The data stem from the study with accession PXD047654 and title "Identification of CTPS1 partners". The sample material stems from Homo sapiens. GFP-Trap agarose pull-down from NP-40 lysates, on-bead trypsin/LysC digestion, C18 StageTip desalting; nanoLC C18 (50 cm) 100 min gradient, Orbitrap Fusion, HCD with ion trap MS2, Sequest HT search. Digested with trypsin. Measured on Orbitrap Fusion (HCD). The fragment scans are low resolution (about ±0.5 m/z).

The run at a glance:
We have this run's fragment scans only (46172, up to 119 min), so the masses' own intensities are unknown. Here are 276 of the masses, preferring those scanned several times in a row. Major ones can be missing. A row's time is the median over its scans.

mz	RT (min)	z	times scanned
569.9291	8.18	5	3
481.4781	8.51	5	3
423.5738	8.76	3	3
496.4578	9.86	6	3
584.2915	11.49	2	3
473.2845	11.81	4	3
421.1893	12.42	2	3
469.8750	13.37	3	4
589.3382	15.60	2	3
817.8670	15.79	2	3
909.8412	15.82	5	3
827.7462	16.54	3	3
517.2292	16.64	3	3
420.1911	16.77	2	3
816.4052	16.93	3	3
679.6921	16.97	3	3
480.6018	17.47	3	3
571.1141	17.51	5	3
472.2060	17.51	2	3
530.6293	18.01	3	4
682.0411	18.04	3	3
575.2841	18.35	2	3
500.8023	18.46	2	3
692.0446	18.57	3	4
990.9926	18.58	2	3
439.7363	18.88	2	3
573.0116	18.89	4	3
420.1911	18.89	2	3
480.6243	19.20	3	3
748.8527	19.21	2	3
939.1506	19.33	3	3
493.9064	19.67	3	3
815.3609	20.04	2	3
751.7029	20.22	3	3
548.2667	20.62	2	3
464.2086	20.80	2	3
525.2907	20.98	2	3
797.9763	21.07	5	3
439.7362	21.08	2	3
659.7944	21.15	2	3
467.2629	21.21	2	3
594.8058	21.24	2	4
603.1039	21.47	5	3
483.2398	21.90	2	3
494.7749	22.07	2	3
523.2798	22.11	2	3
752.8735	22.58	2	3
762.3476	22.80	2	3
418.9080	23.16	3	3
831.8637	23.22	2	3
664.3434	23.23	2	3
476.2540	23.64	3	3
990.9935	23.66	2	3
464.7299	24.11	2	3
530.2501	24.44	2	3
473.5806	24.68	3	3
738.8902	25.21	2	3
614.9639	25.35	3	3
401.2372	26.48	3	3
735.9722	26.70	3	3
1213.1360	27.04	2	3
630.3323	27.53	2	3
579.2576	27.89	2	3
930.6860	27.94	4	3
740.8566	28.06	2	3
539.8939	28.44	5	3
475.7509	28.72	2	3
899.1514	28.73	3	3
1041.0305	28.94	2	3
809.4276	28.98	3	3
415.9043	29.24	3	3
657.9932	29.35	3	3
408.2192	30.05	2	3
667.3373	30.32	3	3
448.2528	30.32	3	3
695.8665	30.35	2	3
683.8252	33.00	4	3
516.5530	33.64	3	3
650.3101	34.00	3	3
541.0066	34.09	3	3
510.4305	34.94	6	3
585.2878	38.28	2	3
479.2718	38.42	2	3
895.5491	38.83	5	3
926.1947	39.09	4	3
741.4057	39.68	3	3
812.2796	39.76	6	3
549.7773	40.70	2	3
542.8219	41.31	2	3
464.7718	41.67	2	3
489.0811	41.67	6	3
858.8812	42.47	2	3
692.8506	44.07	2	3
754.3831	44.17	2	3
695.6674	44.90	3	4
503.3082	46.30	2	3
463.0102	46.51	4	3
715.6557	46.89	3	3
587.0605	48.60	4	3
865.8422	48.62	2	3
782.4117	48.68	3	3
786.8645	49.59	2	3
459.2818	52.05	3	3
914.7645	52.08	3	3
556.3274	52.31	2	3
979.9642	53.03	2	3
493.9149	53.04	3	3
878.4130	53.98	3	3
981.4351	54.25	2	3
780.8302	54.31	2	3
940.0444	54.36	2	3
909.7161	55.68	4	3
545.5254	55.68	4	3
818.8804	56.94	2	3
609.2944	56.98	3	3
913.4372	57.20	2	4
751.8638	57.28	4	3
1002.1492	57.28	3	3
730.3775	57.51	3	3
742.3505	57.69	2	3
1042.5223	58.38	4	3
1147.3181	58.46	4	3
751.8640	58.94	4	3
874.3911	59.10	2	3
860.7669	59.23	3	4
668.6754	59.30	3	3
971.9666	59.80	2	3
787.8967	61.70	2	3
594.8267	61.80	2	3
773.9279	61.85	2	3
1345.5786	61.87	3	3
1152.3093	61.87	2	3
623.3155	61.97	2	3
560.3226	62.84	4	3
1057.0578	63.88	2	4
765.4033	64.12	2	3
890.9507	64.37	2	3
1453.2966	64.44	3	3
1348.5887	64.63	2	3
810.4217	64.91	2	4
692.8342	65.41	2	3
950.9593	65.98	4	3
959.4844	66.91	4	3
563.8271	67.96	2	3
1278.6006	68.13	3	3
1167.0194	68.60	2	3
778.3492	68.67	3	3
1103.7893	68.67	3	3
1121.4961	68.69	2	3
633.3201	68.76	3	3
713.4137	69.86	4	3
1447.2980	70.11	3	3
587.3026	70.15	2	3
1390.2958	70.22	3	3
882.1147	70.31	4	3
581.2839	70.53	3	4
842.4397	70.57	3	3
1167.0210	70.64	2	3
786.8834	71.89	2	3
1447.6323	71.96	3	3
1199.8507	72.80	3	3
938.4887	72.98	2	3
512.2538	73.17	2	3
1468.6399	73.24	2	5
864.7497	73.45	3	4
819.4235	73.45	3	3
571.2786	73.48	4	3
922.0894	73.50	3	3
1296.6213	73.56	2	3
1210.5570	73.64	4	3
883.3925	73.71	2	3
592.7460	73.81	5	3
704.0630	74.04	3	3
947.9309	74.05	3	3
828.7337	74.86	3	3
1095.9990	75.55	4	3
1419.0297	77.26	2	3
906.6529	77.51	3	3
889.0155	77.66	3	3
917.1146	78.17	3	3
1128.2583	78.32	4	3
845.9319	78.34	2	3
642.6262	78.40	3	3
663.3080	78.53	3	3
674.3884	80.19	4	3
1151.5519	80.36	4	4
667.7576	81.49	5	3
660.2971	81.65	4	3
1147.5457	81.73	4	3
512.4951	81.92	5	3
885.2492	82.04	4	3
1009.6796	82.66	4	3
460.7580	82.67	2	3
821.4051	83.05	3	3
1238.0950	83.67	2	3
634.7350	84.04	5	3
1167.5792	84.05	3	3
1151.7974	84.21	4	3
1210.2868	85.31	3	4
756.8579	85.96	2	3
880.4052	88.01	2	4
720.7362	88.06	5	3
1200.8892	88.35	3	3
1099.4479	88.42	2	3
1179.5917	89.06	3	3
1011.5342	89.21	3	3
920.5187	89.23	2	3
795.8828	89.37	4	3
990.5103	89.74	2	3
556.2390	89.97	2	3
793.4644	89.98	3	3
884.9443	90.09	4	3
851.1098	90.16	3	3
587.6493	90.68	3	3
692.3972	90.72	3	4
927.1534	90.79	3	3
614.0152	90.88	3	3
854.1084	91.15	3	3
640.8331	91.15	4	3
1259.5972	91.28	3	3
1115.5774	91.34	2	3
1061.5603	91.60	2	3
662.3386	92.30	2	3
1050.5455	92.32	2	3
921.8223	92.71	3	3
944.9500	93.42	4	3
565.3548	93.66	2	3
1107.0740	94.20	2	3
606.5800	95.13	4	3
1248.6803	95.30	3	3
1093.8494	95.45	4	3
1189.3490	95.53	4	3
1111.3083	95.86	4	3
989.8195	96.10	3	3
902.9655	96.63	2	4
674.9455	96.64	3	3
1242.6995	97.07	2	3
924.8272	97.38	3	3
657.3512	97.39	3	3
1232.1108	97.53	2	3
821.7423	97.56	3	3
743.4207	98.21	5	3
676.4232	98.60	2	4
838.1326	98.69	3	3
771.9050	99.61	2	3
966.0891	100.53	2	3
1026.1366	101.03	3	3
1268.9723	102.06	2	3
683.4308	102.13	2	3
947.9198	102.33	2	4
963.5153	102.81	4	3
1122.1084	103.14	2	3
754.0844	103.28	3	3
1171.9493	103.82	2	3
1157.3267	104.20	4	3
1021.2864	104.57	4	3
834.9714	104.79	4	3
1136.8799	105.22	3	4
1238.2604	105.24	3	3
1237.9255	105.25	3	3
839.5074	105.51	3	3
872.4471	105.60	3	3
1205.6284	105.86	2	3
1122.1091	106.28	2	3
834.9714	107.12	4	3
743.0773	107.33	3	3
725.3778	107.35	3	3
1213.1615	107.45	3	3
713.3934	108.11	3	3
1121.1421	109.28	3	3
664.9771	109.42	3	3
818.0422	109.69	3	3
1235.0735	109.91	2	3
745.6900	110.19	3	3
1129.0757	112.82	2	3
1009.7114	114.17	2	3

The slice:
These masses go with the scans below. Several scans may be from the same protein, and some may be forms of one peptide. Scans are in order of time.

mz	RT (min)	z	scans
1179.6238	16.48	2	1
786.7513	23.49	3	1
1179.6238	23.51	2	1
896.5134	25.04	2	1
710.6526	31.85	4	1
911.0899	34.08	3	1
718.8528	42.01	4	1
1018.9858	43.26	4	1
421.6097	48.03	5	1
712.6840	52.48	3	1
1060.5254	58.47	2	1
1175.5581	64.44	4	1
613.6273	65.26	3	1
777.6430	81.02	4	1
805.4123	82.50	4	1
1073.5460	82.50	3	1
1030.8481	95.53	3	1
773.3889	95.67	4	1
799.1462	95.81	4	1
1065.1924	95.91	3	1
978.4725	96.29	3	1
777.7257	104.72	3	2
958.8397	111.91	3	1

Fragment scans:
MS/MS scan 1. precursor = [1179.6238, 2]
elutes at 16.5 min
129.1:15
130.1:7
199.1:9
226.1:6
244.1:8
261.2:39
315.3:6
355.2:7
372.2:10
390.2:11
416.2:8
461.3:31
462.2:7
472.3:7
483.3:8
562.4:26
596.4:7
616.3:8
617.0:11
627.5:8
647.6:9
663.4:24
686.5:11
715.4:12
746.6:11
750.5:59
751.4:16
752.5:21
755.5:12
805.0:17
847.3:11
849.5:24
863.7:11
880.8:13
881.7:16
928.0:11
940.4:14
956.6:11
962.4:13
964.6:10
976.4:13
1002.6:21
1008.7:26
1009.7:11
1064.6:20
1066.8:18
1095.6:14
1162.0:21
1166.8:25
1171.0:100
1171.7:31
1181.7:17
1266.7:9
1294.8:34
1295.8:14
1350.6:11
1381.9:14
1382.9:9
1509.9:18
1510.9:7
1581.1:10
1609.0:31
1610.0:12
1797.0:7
Leading candidate: LIQQLRQQSAQSQVSTTAENK
Conf.: firm, 99%
Lower-ranked matches: none in contention
Ion assignments: {"p-H2O++": 1171.0, "y7+": 750.5, "y2+": 261.2, "b11+": 1294.8, "y4+": 461.3, "b14+": 1609.0, "b8+": 1008.7, "y5+": 562.4, "b10+": 1166.8, "y6+": 663.4, "y8+": 849.5, "b6+": 752.5, "y18++": 1002.6, "y10+": 1064.6, "y19++": 1066.8, "b13+": 1509.9, "b14++": 805.0, "y7+ iso1": 751.4, "y1-H2O+": 129.1, "b11+ iso1": 1295.8, "b9+": 1095.6, "b12+": 1381.9, "b7+": 880.8, "b14+ iso1": 1610.0, "b13++": 755.5, "b7-NH3+": 863.7, "y3+": 390.2, "b8+ iso1": 1009.7, "y13+": 1350.6, "y3-H2O+": 372.2, "a2+": 199.1, "b12+ iso1": 1382.9, "b4+": 483.3, "b16+": 1797.0, "b5+": 596.4, "b3+": 355.2, "y4+ iso1": 462.2, "b13+ iso1": 1510.9}

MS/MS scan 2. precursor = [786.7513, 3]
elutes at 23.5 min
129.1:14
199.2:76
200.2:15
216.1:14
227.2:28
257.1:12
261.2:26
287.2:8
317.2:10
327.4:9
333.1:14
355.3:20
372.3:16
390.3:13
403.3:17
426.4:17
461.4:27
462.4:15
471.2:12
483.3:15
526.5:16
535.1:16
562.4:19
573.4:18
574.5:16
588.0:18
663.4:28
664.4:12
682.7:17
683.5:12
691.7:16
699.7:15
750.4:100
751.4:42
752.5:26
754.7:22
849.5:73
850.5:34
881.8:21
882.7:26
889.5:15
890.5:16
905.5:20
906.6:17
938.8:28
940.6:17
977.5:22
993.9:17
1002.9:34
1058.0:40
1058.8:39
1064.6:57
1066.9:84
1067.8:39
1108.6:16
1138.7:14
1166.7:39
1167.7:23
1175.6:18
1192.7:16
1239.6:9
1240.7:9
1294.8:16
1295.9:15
Same neutral mass as scan 1, at another charge, but 7 min later. Recurring here: scan 1's y4+, y5+, y6+, y7+, y8+, y10+, y18++ and y19++.
Leading candidate: LIQQLRQQSAQSQVSTTAENK
Conf.: firm, 99%
Lower-ranked matches: none in contention
Ion assignments: {"y7+": 750.4, "y19++": 1066.9, "a2+": 199.2, "y8+": 849.5, "y10+": 1064.6, "y7+ iso1": 751.4, "b10+": 1166.7, "y18++": 1002.9, "y8+ iso1": 850.5, "y6+": 663.4, "y17++": 938.8, "b2+": 227.2, "y4+": 461.4, "y2+": 261.2, "b10+ iso1": 1167.7, "y9+": 977.5, "y16++": 881.8, "b3+": 355.3, "y5+": 562.4, "y11-NH3+": 1175.6, "b17-H2O++": 940.6, "y3-H2O+": 372.3, "y11+": 1192.7, "b12++": 691.7, "b11+": 1294.8, "b4+": 483.3, "b11+ iso1": 1295.9, "y1-H2O+": 129.1, "y3+": 390.3, "y6+ iso1": 664.4, "a3+": 327.4}

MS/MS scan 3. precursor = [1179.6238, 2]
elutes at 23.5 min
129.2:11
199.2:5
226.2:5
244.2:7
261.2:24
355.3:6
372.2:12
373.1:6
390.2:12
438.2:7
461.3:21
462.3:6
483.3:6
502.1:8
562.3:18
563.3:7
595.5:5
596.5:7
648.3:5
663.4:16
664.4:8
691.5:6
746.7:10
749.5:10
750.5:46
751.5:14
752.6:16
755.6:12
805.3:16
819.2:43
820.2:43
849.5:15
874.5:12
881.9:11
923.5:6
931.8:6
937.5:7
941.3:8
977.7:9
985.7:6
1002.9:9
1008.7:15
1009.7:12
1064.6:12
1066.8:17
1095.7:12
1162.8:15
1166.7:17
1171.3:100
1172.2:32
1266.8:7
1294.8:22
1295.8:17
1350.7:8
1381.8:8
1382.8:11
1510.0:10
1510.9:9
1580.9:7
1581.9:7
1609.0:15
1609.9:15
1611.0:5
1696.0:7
The same precursor as scan 1, but 7 min later. Recurring here: scan 1's y4+, y5+, y6+, y7+, y8+, y10+, y13+ and y19++.
Leading candidate: LIQQLRQQSAQSQVSTTAENK
Conf.: firm, 99%
Lower-ranked matches: none in contention
Ion assignments: {"y7+": 750.5, "y2+": 261.2, "b11+": 1294.8, "y4+": 461.3, "y5+": 562.3, "b10+": 1166.7, "b11+ iso1": 1295.8, "y19++": 1066.8, "y6+": 663.4, "b6+": 752.6, "b8+": 1008.7, "b14+ iso1": 1609.9, "y8+": 849.5, "b14+": 1609.0, "y7+ iso1": 751.5, "y3+": 390.2, "y10+": 1064.6, "y3-H2O+": 372.2, "b8+ iso1": 1009.7, "b9+": 1095.7, "b13++": 755.6, "y1-H2O+": 129.2, "y16++": 881.9, "b13+": 1510.0, "b13+ iso1": 1510.9, "y9+": 977.7, "b12+": 1381.8, "y6+ iso1": 664.4, "y13+": 1350.7, "y2-NH3+": 244.2, "a14+": 1580.9, "a11+": 1266.8, "b15+": 1696.0, "y5+ iso1": 563.3, "b5+": 596.5, "y4+ iso1": 462.3, "b12++": 691.5, "b4+": 483.3, "b3+": 355.3, "a2+": 199.2}

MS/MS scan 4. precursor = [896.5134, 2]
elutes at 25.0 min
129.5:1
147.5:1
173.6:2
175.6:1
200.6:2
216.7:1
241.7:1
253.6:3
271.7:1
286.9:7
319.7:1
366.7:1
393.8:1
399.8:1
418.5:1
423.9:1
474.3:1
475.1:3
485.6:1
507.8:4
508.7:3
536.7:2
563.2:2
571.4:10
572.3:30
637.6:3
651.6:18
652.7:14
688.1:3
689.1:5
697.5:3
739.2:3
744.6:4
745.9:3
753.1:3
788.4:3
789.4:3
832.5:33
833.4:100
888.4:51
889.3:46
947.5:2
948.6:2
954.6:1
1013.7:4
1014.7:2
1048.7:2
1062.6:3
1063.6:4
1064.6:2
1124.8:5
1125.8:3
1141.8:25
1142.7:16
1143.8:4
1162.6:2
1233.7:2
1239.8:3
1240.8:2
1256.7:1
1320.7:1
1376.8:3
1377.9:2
Leading candidate: TALIHDGLARGIREAAK
Conf.: good, 90%
Lower-ranked matches: none in contention
Ion assignments: {"y11+": 1141.8, "b6+": 651.6, "y11+ iso1": 1142.7, "y11++": 571.4, "y11-NH3+": 1124.8, "y7+": 744.6, "y13-NH3+": 1376.8, "y12-NH3+": 1239.8, "y13++": 697.5, "y11-NH3+ iso1": 1125.8, "b10+": 1048.7, "y13-NH3+ iso1": 1377.9, "y12-NH3+ iso1": 1240.8}

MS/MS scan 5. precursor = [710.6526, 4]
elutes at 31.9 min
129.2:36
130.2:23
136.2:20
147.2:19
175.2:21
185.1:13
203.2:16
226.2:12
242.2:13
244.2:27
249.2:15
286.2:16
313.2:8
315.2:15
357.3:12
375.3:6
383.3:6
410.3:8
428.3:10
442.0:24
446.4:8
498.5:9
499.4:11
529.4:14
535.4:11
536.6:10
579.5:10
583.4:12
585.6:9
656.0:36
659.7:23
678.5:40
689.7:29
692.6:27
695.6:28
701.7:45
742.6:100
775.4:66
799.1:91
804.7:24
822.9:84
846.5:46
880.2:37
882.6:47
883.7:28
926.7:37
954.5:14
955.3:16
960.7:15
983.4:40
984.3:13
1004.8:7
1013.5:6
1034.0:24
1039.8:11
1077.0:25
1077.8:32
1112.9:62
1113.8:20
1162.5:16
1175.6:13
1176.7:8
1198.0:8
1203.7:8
Leading candidate: TTTAAAVASTGPSSRSPSTLLPKKPTAIK
Conf.: firm, 99%
Lower-ranked matches: none in contention
Ion assignments: {"y22+++": 742.6, "y24+++": 799.1, "y25+++": 822.9, "y23+++": 775.4, "y22++": 1112.9, "y8+": 882.6, "y26+++": 846.5, "y19++": 983.4, "y27+++": 880.2, "y1-H2O+": 129.2, "y19+++": 656.0, "y20+++": 689.7, "y8+ iso1": 883.7, "y21++": 1077.0, "y8++": 442.0, "y20++": 1034.0, "a2+": 175.2, "y1+": 147.2, "b2+": 203.2, "y23++": 1162.5, "b3-H2O+": 286.2, "y5+": 529.4, "y18++": 954.5, "b2-H2O+": 185.1, "y2-H2O+": 242.2, "b4-H2O+": 357.3, "b6-H2O+": 499.4, "b5-H2O+": 428.3, "y9++": 498.5, "y24++": 1198.0, "y3-H2O+": 313.2, "b5+": 446.4, "b14+": 1203.7, "b4+": 375.3}

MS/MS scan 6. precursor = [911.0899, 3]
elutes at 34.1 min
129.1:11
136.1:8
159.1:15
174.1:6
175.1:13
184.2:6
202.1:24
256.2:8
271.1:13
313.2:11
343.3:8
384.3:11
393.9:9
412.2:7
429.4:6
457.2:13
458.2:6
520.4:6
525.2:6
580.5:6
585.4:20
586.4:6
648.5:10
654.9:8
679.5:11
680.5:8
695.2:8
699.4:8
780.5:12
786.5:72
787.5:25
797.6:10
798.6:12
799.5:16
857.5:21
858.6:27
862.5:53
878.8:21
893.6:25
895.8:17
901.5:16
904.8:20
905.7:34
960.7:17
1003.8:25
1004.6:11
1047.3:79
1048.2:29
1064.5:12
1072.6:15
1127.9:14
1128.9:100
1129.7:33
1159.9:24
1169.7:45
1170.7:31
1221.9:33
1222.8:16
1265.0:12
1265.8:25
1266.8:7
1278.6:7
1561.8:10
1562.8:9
Leading candidate: NSSWYSSGSRYQSAPSQAPGNTIER selected as M+1
Conf.: good, 90%
Lower-ranked matches: none in contention
Ion assignments: {"y21++": 1128.9, "y20++": 1047.3, "y7+": 786.5, "y11+": 1169.7, "y22++": 1221.9, "y11+ iso1": 1170.7, "y19++": 1003.8, "y7+ iso1": 787.5, "b2+": 202.1, "y8+": 857.5, "p-H2O+++": 904.8, "y11++": 585.4, "y10+": 1072.6, "imm(W)": 159.1, "y1+": 175.1, "b3-H2O+": 271.1, "b4-H2O+": 457.2, "y23++": 1265.0, "b14+": 1561.8, "b14+ iso1": 1562.8, "y7++": 393.9, "imm(Y)": 136.1, "b24++": 1278.6, "y8++": 429.4, "a2+": 174.1, "b2-H2O+": 184.2}

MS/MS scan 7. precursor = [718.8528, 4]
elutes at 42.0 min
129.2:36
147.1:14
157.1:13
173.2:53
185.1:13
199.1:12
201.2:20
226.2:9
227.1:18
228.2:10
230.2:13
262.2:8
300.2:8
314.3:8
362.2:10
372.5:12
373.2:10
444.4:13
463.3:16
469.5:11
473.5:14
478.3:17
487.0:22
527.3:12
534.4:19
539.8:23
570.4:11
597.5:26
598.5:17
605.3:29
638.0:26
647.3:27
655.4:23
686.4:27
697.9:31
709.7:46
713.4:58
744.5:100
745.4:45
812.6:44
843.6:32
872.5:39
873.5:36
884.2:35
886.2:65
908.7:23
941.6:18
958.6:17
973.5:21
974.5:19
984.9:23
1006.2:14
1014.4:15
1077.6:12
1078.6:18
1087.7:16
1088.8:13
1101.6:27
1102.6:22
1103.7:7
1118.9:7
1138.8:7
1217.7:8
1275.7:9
Leading candidate: SLSRPTTETQFSNM(+15.99)GMEDVPLATSKK selected as M+1
Conf.: good, 90%
Lower-ranked matches: SLSRPTTETQFSNMGM(+15.99)EDVPLATSKK selected as M+1 - speculative, 10%
Ion assignments for the leading candidate: {"y7+": 744.5, "y16++": 886.2, "a2+": 173.2, "y7+ iso1": 745.4, "y15++": 812.6, "b8+": 872.5, "y1-H2O+": 129.2, "y8+": 843.6, "b10+": 1101.6, "b10+ iso1": 1102.6, "b9+": 973.5, "b2+": 201.2, "y5+": 534.4, "y9-NH3+ or y17-NH3++": 941.6, "y9+": 958.6, "y10+": 1087.7, "y4+": 463.3, "y1+": 147.1, "b18-H2O++": 1006.2, "y10+ iso1": 1088.8, "y3+": 362.2, "y12+": 1275.7}

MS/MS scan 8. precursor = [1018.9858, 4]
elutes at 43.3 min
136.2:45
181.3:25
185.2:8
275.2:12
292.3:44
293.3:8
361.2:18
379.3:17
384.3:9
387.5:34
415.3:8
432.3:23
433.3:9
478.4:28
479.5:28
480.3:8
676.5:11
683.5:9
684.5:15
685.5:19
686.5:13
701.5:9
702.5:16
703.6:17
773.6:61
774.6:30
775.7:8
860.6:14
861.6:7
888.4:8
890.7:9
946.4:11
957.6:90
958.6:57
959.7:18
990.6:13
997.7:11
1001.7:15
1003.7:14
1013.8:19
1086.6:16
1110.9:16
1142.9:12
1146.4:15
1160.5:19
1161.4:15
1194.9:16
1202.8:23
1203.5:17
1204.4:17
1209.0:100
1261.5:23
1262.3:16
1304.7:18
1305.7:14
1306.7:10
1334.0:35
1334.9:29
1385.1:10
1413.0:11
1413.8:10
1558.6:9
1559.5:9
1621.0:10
Leading candidate: YQSAPSQAPGNTIERGQTHSAGTNGTGVSMEPSPPTPSFK selected as M+1
Conf.: fair, 70%
Lower-ranked matches: YQSAPSQAPGNTIERGQTHSAGTN(+0.98)GTGVSMEPSPPTPSFK - speculative, 20%
Ion assignments for the leading candidate: {"y9+": 957.6, "y7+": 773.6, "y9+ iso1": 958.6, "imm(Y)": 136.2, "b2+": 292.3, "y7++": 387.5, "y7+ iso1": 774.6, "y4+": 478.4, "b4-H2O+": 432.3, "y12+": 1304.7, "b3-H2O+": 361.2, "b3+": 379.3, "y10+": 1086.6, "y13++": 702.5, "y12+ iso1": 1305.7, "y8+": 860.6, "b2-NH3+": 275.2, "y6+": 676.5, "b28++": 1385.1, "b31++": 1558.6, "b27+++": 890.7, "y8+ iso1": 861.6}

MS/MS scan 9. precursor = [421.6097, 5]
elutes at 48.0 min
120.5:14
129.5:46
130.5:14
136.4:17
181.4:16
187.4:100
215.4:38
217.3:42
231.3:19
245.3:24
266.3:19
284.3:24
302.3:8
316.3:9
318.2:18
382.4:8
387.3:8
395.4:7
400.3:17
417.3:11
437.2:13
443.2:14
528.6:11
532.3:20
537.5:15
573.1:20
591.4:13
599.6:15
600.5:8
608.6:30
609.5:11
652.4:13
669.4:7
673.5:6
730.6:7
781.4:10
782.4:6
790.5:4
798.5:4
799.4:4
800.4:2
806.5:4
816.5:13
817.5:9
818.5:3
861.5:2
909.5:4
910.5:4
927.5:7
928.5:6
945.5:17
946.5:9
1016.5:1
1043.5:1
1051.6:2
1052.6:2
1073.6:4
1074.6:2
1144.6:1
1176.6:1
Leading candidate: TLSDDLDEAAKEFQEKHK
Conf.: firm, 99%
Lower-ranked matches: none in contention
Ion assignments: {"a2+": 187.4, "b2+": 215.4, "y10++": 608.6, "y2+": 284.3, "y9++": 573.1, "b5+": 532.3, "y2-H2O+": 266.3, "y7+": 945.5, "y8++": 537.5, "y10-H2O++": 599.6, "y5-NH3+": 652.4, "y6+": 816.5, "b4+": 417.3, "y7+ iso1": 946.5, "y9+++": 382.4, "b3+": 302.3, "y12++": 730.6, "y7-H2O+": 927.5, "y3-NH3+": 395.4, "y5+": 669.4, "y6-NH3+": 799.4, "y6-H2O+": 798.5, "y8+": 1073.6, "y6-NH3+ iso1": 800.4, "a8+": 861.5, "y8+ iso1": 1074.6, "y9+": 1144.6}

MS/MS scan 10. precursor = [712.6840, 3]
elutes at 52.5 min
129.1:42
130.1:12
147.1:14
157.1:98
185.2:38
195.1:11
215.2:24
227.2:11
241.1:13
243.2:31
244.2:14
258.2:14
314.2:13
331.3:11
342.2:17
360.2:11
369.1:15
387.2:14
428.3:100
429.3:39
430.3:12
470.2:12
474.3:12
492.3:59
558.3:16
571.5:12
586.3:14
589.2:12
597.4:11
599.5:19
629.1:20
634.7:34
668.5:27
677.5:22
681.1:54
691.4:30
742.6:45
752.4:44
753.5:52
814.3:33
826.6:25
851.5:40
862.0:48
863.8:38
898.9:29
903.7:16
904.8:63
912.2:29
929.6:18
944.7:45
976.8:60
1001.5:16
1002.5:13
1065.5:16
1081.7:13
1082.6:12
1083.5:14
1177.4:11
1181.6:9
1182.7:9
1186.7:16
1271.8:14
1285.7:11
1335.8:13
Leading candidate: AIEEQMVAAKDVVMEPTM(+15.99)K
Conf.: firm, 98%
Lower-ranked matches: none in contention
Ion assignments: {"a2+": 157.1, "y17++": 976.8, "y4+": 492.3, "y6+": 752.4, "y1-H2O+": 129.1, "y7+": 851.5, "b2+": 185.2, "y16++": 912.2, "y12++": 668.5, "y9+": 1065.5, "b11+": 1186.7, "y1+": 147.1, "y12+": 1335.8, "b3+": 314.2, "b5+": 571.5, "y4-H2O+": 474.3, "b12+": 1285.7, "y10++": 597.4}

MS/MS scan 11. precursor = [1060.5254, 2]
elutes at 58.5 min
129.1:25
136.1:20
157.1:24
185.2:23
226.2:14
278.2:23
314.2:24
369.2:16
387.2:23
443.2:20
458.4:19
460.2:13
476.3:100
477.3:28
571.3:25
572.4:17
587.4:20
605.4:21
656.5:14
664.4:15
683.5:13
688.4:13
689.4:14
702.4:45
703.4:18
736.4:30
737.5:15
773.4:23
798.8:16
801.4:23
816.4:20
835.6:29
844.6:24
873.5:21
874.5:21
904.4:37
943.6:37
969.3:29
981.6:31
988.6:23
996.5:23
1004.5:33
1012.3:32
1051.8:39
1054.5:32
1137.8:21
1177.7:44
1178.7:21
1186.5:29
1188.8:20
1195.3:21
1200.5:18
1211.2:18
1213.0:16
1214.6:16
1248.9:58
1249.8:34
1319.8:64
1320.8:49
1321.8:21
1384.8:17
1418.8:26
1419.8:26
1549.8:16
Compared with scan 10, the neutral mass is about 15.99 Da lighter. Recurring here: scan 10's b2+, b3+ and b5+. Shifted by that mass, divided by the ion's charge: scan 10's y4+ to 476.3, y6+ to 736.4, y7+ to 835.6, y12+ to 1319.8, y16++ to 904.4.
Leading candidate: AIEEQMVAAKDVVMEPTMK
Conf.: firm, 99%
Lower-ranked matches: none in contention
Ion assignments: {"y4+": 476.3, "y12+": 1319.8, "y11+": 1248.9, "y12+ iso1": 1320.8, "b6+": 702.4, "y10+": 1177.7, "p-H2O++": 1051.8, "y16++": 904.4, "b9+": 943.6, "y11+ iso1": 1249.8, "y6+": 736.4, "y7+": 835.6, "y4+ iso1": 477.3, "y13+": 1418.8, "y13+ iso1": 1419.8, "b5+": 571.3, "y1-H2O+": 129.1, "a8+": 844.6, "b3+": 314.2, "a2+": 157.1, "b7+": 801.4, "a7+": 773.4, "b2+": 185.2, "y2+": 278.2, "y10+ iso1": 1178.7, "y5+": 605.4, "y5-H2O+": 587.4, "b4+": 443.2, "y4-H2O+": 458.4, "b6+ iso1": 703.4, "b13+": 1384.8, "y14+": 1549.8, "y6+ iso1": 737.5}

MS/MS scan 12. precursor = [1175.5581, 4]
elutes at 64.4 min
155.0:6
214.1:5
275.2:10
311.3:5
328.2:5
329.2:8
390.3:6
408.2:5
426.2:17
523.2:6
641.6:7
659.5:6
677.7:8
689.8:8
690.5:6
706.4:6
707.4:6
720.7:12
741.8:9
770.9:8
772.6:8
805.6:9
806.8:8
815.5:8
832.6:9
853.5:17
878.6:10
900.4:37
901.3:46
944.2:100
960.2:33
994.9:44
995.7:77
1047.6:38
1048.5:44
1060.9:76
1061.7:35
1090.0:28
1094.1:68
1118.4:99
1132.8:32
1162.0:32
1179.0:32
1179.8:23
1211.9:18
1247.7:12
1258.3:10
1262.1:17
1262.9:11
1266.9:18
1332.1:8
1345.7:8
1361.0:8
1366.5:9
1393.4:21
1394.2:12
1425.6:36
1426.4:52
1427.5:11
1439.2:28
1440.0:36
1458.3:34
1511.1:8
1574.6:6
Leading candidate: no confident match

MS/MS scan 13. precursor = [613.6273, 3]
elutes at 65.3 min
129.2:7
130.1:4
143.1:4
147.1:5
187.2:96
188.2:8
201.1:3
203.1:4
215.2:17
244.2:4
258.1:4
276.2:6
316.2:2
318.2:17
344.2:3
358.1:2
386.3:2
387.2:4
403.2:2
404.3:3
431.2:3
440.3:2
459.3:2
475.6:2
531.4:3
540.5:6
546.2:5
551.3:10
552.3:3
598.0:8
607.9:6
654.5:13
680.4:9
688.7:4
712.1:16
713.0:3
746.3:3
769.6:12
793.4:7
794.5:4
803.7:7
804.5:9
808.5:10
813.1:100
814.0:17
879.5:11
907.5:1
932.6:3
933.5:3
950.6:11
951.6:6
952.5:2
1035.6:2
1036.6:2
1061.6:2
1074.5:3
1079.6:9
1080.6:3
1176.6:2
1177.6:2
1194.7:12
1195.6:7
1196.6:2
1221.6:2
Relative to scan 9, this peptide measures about 265.15 Da lighter. Shared peaks include that scan's b2+. Shifted by that mass: scan 9's y5+ to 404.3 (y3+ here), y6+ to 551.3 (y4+ here), y7+ to 680.4 (y5+ here), y8+ to 808.5 (y6+ here), y9+ to 879.5 (y7+ here).
Leading candidate: TLSDDLDEAAKEFQEK
Conf.: firm, 99%
Lower-ranked matches: none in contention
Ion assignments: {"y14++": 813.1, "a2+": 187.2, "b2+": 215.2, "y12++": 712.1, "y11++": 654.5, "y10+": 1194.7, "y13++": 769.6, "y8+": 950.6, "y7+": 879.5, "y4+": 551.3, "y6+": 808.5, "y5+": 680.4, "y9+": 1079.6, "y10++": 598.0, "y1-H2O+": 129.2, "y10+ iso1": 1195.6, "y2+": 276.2, "y8+ iso1": 951.6, "y9++": 540.5, "y1+": 147.1, "y2-H2O+": 258.1, "y3-NH3+": 387.2, "y9+ iso1": 1080.6, "y9-H2O++": 531.4, "y4+ iso1": 552.3, "y3+": 404.3, "y8-H2O+": 932.6, "y3-H2O+": 386.3}

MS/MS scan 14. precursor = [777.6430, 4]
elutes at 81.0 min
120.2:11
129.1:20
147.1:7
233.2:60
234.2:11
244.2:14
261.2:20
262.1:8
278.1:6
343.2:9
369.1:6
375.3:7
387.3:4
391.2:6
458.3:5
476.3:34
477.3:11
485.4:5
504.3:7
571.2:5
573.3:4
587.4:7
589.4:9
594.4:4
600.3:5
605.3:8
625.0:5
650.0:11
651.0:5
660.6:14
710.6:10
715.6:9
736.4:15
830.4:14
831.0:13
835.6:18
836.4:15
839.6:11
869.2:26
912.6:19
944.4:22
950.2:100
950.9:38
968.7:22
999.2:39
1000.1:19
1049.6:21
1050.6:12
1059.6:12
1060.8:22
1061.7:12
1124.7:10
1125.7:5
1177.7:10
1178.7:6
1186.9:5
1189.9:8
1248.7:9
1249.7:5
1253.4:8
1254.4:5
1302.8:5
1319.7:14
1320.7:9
Against scan 11, this peptide measures about 987.51 Da heavier. The peaks in common include that scan's y2+, y4+, y5+, y6+, y7+, y10+, y11+ and y12+.
Leading candidate: LFNEVQEKAIEEQMVAAKDVVMEPTMK
Conf.: firm, 99%
Lower-ranked matches: none in contention
Ion assignments: {"y25+++": 950.2, "a2+": 233.2, "y26+++": 999.2, "y4+": 476.3, "y23+++": 869.2, "y19++": 1060.8, "y17++": 968.7, "y9+": 1049.6, "b2+": 261.2, "y7+": 835.6, "y6+": 736.4, "y12+": 1319.7, "y12++": 660.6, "y9+ iso1": 1050.6, "b9+": 1059.6, "imm(F)": 120.2, "y15++": 839.6, "y4+ iso1": 477.3, "y20++": 1124.7, "y10+": 1177.7, "y10++": 589.4, "y11+": 1248.7, "y12+ iso1": 1320.7, "y5+": 605.3, "y22++": 1253.4, "b3+": 375.3, "b4+": 504.3, "y1+": 147.1, "y5-H2O+": 587.4, "y10+ iso1": 1178.7, "y2+": 278.1, "b21++": 1186.9, "y11++": 625.0, "y11+ iso1": 1249.7, "y4-H2O+": 458.3}

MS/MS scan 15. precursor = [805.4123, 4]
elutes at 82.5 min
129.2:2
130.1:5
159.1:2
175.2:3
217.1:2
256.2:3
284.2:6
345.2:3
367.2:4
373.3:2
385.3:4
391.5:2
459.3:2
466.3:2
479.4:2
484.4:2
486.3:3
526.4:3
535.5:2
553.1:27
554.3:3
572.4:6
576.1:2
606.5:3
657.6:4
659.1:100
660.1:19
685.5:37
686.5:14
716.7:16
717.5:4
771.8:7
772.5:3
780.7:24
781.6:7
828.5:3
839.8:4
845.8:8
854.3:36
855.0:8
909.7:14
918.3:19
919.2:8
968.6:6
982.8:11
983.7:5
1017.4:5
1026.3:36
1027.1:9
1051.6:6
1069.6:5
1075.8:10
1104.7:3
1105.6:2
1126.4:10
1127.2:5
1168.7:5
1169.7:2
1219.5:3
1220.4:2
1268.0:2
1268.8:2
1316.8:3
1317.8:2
Leading candidate: KASGDLIPWTVSEQFQDPDFGGLSGGRVVR
Conf.: firm, 99%
Lower-ranked matches: none in contention
Ion assignments: {"y13++": 659.1, "b7+": 685.5, "y16++": 854.3, "y19++": 1026.3, "y11++": 553.1, "y15++": 780.7, "y17++": 918.3, "y14++": 716.7, "b7+ iso1": 686.5, "y18++ or b28+++": 982.8, "y21++": 1126.4, "y20++": 1075.8, "b6+": 572.4, "b10-H2O+": 1051.6, "b9+": 968.6, "b10+": 1069.6, "b11+": 1168.7, "y13+": 1316.8, "y11+": 1104.7, "y1+": 175.2, "b10++": 535.5, "b11+ iso1": 1169.7, "y13+ iso1": 1317.8, "y10++": 479.4, "y11+ iso1": 1105.6, "b5+": 459.3, "y3+": 373.3, "imm(W)": 159.1}

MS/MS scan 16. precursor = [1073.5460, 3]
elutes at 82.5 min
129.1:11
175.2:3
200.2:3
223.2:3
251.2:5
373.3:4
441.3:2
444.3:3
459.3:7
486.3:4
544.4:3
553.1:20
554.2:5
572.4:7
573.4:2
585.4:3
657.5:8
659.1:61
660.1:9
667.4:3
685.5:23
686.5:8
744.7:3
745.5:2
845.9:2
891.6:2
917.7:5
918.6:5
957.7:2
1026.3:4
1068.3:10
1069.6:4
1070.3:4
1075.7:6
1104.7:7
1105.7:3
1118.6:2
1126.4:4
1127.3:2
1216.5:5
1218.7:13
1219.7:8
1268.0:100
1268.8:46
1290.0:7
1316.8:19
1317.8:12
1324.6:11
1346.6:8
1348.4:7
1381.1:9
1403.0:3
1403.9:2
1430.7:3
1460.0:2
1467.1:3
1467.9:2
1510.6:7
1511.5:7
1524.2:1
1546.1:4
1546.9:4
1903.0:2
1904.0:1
Same neutral mass as scan 15, at another charge and at about the same time. The peaks in common include that scan's y3+, y11+, y11++, y13+, y13++, y19++, y20++ and y21++.
Leading candidate: KASGDLIPWTVSEQFQDPDFGGLSGGRVVR
Conf.: firm, 99%
Lower-ranked matches: none in contention
Ion assignments: {"y23++": 1268.0, "y13++": 659.1, "b7+": 685.5, "y11++": 553.1, "y13+": 1316.8, "y22++": 1218.7, "y13+ iso1": 1317.8, "y24++": 1324.6, "y25++": 1381.1, "a7+": 657.5, "b7+ iso1": 686.5, "b6+": 572.4, "b5+": 459.3, "y11+": 1104.7, "y28++": 1510.6, "y20++": 1075.7, "y29++": 1546.1, "y21++": 1126.4, "y19++": 1026.3, "y3+": 373.3, "y11+ iso1": 1105.7, "y1+": 175.2, "a6+": 544.4, "b2+": 200.2, "b7-H2O+": 667.4, "y27++": 1467.1, "b5-H2O+": 441.3, "b6+ iso1": 573.4, "b17+": 1903.0, "y10+": 957.7, "b17+ iso1": 1904.0}

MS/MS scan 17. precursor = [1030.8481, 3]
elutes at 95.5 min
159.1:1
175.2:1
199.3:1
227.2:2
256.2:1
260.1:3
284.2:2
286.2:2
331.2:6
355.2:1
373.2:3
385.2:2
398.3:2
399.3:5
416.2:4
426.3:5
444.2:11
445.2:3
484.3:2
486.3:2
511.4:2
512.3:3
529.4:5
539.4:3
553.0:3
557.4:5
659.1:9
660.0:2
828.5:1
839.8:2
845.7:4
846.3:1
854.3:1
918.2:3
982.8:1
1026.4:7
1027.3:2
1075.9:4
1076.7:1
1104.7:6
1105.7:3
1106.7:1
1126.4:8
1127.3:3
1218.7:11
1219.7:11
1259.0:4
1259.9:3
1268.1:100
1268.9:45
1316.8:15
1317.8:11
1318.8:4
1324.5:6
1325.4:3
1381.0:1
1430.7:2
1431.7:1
Relative to scan 16, the neutral mass is about 128.09 Da lighter. Shared peaks include scan 16's y3+, y11+, y11++, y13+, y13++, y20++, y22++ and y23++. Shifted by that mass: that scan's b5+ to 331.2 (b4+ here), b6+ to 444.2 (b5+ here), b7+ to 557.4 (b6+ here).
Leading candidate: ASGDLIPWTVSEQFQDPDFGGLSGGRVVR
Conf.: firm, 99%
Lower-ranked matches: none in contention
Ion assignments: {"y23++": 1268.1, "y13+": 1316.8, "y22++": 1218.7, "b5+": 444.2, "y13+ iso1": 1317.8, "y13++": 659.1, "y11+": 1104.7, "b4+": 331.2, "y4+": 529.4, "b6+": 557.4, "b5-H2O+": 426.3, "a5+": 416.2, "y20++": 1075.9, "y11+ iso1": 1105.7, "y4-NH3+": 512.3, "y17++": 918.2, "b6-H2O+": 539.4, "y3+": 373.2, "y11++": 553.0, "b5+ iso1": 445.2, "y1+": 175.2}

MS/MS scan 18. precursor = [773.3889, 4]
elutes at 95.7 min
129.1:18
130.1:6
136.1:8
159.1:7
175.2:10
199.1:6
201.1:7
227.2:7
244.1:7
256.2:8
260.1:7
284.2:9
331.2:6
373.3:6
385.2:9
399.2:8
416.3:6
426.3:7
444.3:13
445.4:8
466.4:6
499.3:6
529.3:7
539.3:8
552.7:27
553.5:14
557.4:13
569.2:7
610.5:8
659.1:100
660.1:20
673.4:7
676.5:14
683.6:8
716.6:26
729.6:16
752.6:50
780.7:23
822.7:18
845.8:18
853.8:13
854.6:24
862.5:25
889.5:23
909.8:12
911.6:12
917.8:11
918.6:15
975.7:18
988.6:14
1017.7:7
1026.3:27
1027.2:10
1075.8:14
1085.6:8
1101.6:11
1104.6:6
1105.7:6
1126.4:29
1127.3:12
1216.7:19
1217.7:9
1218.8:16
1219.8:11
The same neutral mass as scan 17, in a different charge state and at about the same time. Recurring here: that scan's b6+, y1+, y3+, y4+, y11+, y13++, y17++ and y20++.
Leading candidate: ASGDLIPWTVSEQFQDPDFGGLSGGRVVR
Conf.: firm, 99%
Lower-ranked matches: none in contention
Ion assignments: {"y13++": 659.1, "y21++": 1126.4, "y19++": 1026.3, "y14++": 716.6, "y15++": 780.7, "y20++": 1075.8, "y16++": 853.8, "b6+": 557.4, "b5+": 444.3, "y17++": 917.8, "y1+": 175.2, "b6-H2O+": 539.3, "y2-H2O+": 256.2, "y12++": 610.5, "y4+": 529.3, "b5-H2O+": 426.3, "y11+": 1104.6, "b4+": 331.2, "a5+": 416.3, "y3+": 373.3}

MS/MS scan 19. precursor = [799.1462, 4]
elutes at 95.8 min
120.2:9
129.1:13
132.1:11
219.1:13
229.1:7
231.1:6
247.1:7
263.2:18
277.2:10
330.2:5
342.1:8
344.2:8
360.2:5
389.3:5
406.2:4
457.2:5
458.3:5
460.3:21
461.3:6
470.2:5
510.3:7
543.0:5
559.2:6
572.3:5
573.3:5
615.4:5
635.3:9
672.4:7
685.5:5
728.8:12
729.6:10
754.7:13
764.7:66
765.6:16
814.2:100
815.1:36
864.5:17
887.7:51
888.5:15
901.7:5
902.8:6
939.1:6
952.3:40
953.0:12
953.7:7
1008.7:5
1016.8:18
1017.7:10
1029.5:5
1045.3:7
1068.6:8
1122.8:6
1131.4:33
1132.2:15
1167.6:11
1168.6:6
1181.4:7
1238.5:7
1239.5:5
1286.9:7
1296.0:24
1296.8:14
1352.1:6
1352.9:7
Leading candidate: KFLAPKDKPSGDTAAVFEEGGDVDDLLDMI
Conf.: firm, 99%
Lower-ranked matches: none in contention
Ion assignments: {"b16++": 814.2, "b15++": 764.7, "b17++": 887.7, "b18++": 952.3, "b22++": 1131.4, "b25++": 1296.0, "b4+": 460.3, "b19++": 1016.8, "y2+": 263.2, "b25+++": 864.5, "b22+++": 754.7, "b14++": 728.8, "y1+": 132.1, "imm(F)": 120.2, "b18+++": 635.3, "b24++": 1238.5, "b20++": 1045.3, "b4+ iso1": 461.3, "b26++": 1352.1, "b3+": 389.3, "y3-H2O+": 360.2, "b9-NH3+": 1008.7, "b6+": 685.5}

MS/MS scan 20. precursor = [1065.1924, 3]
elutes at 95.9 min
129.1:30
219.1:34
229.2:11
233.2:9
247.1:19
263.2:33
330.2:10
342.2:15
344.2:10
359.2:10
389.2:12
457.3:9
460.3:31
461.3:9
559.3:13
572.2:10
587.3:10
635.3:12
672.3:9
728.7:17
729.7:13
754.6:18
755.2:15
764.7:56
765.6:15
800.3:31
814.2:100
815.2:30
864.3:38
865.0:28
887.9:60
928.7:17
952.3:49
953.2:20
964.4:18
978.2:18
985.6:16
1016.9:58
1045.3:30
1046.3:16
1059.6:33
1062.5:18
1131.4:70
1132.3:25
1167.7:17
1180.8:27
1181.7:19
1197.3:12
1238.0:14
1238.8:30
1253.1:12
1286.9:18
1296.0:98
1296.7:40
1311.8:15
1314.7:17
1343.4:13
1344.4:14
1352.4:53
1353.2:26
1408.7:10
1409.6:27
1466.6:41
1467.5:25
Same neutral mass as scan 19, at another charge and at about the same time. Recurring here: that scan's b20++, b22++, b22+++, b24++, b25++, b25+++, b26++ and y2+.
Leading candidate: KFLAPKDKPSGDTAAVFEEGGDVDDLLDMI
Conf.: firm, 99%
Lower-ranked matches: none in contention
Ion assignments: {"b16++": 814.2, "b25++": 1296.0, "b22++": 1131.4, "b17++": 887.9, "b19++": 1016.9, "b15++": 764.7, "b26++": 1352.4, "b18++": 952.3, "b28++": 1466.6, "b25+++": 864.3, "y2+": 263.2, "p-H2O+++": 1059.6, "b4+": 460.3, "b7+": 800.3, "b20++": 1045.3, "b23++": 1180.8, "b22+++": 754.6, "b28+++": 978.2, "b25-H2O++": 1286.9, "b8+": 928.7, "b24++": 1238.0, "b26-H2O++": 1343.4, "b18+++": 635.3, "b3+": 389.2, "b27++": 1408.7, "b4+ iso1": 461.3}

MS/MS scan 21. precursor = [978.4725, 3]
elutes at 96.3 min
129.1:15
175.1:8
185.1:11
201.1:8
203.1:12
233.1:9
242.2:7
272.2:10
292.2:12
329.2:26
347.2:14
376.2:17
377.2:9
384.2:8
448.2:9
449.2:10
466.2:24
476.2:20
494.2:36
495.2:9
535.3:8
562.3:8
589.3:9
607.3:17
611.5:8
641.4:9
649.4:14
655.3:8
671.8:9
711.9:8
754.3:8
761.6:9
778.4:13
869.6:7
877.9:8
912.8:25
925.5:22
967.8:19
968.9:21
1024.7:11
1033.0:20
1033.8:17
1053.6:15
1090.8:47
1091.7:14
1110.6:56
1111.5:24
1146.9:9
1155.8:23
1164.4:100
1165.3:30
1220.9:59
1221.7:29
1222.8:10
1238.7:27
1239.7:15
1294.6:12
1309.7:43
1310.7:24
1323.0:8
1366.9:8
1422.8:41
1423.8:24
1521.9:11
Leading candidate: DSSGFIFDLQSNTVLAQGGAFENMKEK
Conf.: firm, 99%
Lower-ranked matches: none in contention
Ion assignments: {"y21++": 1164.4, "y22++": 1220.9, "y10+ or b10+": 1110.6, "y20++": 1090.8, "y12+": 1309.7, "y13+": 1422.8, "b5+": 494.2, "y11+": 1238.7, "b4-H2O+": 329.2, "y17++ or b17++": 912.8, "y13+ iso1": 1423.8, "a5+": 466.2, "y12+ iso1": 1310.7, "y7+": 925.5, "y19++": 1033.0, "b5-H2O+": 476.2, "y18-H2O++": 967.8, "b6+": 607.3, "y9+": 1053.6, "y1-H2O+": 129.1, "y11+ iso1": 1239.7, "b4+": 347.2, "y5+": 649.4, "y6+": 778.4, "b2+": 203.1, "b12-NH3+ or y23++": 1294.6, "y14+": 1521.9, "b2-H2O+": 185.1, "b3-H2O+": 272.2, "b5+ iso1": 495.2, "b6-H2O+": 589.3, "y14++": 761.6, "y4+": 535.3, "b7+": 754.3, "y12++": 655.3, "y24++": 1323.0, "a2+": 175.1, "y13++": 711.9}

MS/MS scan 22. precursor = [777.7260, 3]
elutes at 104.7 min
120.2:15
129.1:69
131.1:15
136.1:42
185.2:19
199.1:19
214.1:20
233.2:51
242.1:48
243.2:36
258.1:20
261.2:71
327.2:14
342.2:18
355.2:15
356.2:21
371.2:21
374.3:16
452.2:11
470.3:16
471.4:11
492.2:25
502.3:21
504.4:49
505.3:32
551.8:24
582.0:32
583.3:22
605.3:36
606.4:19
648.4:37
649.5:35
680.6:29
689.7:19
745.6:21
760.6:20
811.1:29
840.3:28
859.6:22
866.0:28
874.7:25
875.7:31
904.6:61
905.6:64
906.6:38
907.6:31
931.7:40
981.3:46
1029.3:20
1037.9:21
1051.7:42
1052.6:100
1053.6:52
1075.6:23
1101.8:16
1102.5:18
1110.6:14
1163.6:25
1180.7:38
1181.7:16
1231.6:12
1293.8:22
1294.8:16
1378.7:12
Leading candidate: unassigned

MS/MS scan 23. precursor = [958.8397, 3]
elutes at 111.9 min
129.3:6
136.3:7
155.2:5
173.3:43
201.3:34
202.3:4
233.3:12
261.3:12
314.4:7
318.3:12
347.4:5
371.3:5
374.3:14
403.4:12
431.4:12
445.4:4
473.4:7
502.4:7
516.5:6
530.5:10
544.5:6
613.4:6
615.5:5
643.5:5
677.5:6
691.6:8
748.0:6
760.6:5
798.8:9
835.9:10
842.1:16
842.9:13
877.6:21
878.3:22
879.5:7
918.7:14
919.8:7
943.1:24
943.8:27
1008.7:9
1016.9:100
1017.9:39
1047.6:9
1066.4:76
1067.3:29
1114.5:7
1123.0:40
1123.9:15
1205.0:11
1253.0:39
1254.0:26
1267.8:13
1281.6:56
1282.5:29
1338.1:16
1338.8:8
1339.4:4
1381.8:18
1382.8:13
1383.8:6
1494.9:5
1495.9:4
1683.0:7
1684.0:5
Leading candidate: SLLGPYLVFMASTINGYEGTGRSLSLK
Conf.: firm, 99%
Lower-ranked matches: none in contention
Ion assignments: {"y19++": 1016.9, "y20++": 1066.4, "y24++": 1281.6, "a2+": 173.3, "y21++": 1123.0, "y23++": 1253.0, "b2+": 201.3, "y18++": 943.1, "y17++": 877.6, "y13+": 1381.8, "y16++": 842.1, "y25++": 1338.1, "y9+": 918.7, "y12+": 1267.8, "y13+ iso1": 1382.8, "y8++": 431.4, "y23+++": 835.9, "y5-NH3+": 530.5, "y10+": 1047.6, "y15++": 798.8, "y13++": 691.6, "y9+ iso1": 919.8, "imm(Y)": 136.3, "b3+": 314.4, "y16+": 1683.0, "y1-H2O+": 129.3, "b6-H2O+": 613.4, "y14+": 1494.9, "y16+ iso1": 1684.0, "y7+": 760.6, "b4+": 371.3, "y3+": 347.4, "y14+ iso1": 1495.9}

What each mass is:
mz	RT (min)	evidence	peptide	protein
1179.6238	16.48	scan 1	LIQQLRQQSAQSQVSTTAENK	NAT10
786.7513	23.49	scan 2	LIQQLRQQSAQSQVSTTAENK	NAT10
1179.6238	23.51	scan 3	LIQQLRQQSAQSQVSTTAENK	NAT10
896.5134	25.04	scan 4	TALIHDGLARGIREAAK	RPS12
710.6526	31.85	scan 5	TTTAAAVASTGPSSRSPSTLLPKKPTAIK	MAP4
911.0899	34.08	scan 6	NSSWYSSGSRYQSAPSQAPGNTIER selected as M+1	SPATS2
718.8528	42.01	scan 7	SLSRPTTETQFSNM(+15.99)GMEDVPLATSKK selected as M+1 (site uncertain)	SPATS2
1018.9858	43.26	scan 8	YQSAPSQAPGNTIERGQTHSAGTNGTGVSMEPSPPTPSFK selected as M+1 (uncertain)	SPATS2
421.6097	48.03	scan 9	TLSDDLDEAAKEFQEKHK	NAT10
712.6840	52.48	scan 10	AIEEQMVAAKDVVMEPTM(+15.99)K	NAT10
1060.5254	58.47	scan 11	AIEEQMVAAKDVVMEPTMK	NAT10
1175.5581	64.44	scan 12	no label	-
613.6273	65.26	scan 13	TLSDDLDEAAKEFQEK	NAT10
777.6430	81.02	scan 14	LFNEVQEKAIEEQMVAAKDVVMEPTMK	NAT10
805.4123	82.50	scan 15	KASGDLIPWTVSEQFQDPDFGGLSGGRVVR	NAT10
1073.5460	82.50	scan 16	KASGDLIPWTVSEQFQDPDFGGLSGGRVVR	NAT10
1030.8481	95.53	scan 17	ASGDLIPWTVSEQFQDPDFGGLSGGRVVR	NAT10
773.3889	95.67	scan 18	ASGDLIPWTVSEQFQDPDFGGLSGGRVVR	NAT10
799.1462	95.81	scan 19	KFLAPKDKPSGDTAAVFEEGGDVDDLLDMI	XRCC5
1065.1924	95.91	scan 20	KFLAPKDKPSGDTAAVFEEGGDVDDLLDMI	XRCC5
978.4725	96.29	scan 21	DSSGFIFDLQSNTVLAQGGAFENMKEK	SPATS2
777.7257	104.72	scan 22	no label	-
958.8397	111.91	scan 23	SLLGPYLVFMASTINGYEGTGRSLSLK	NAT10

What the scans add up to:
- Scans 1, 2, 3, 9, 10, 11, 13, 14, 15, 16, 17, 18 and 23: 8 peptides of RNA cytidine acetyltransferase (NAT10, Q9H0A0). These scans cover residues 400-447, 599-628 and 905-949 of its 1025 residues.
- Scans 6, 7, 8 and 21: 4 peptides of Spermatogenesis-associated serine-rich protein 2 (SPATS2, Q86XZ4). These scans cover residues 9-35, 208-233 and 478-527 of its 545 residues.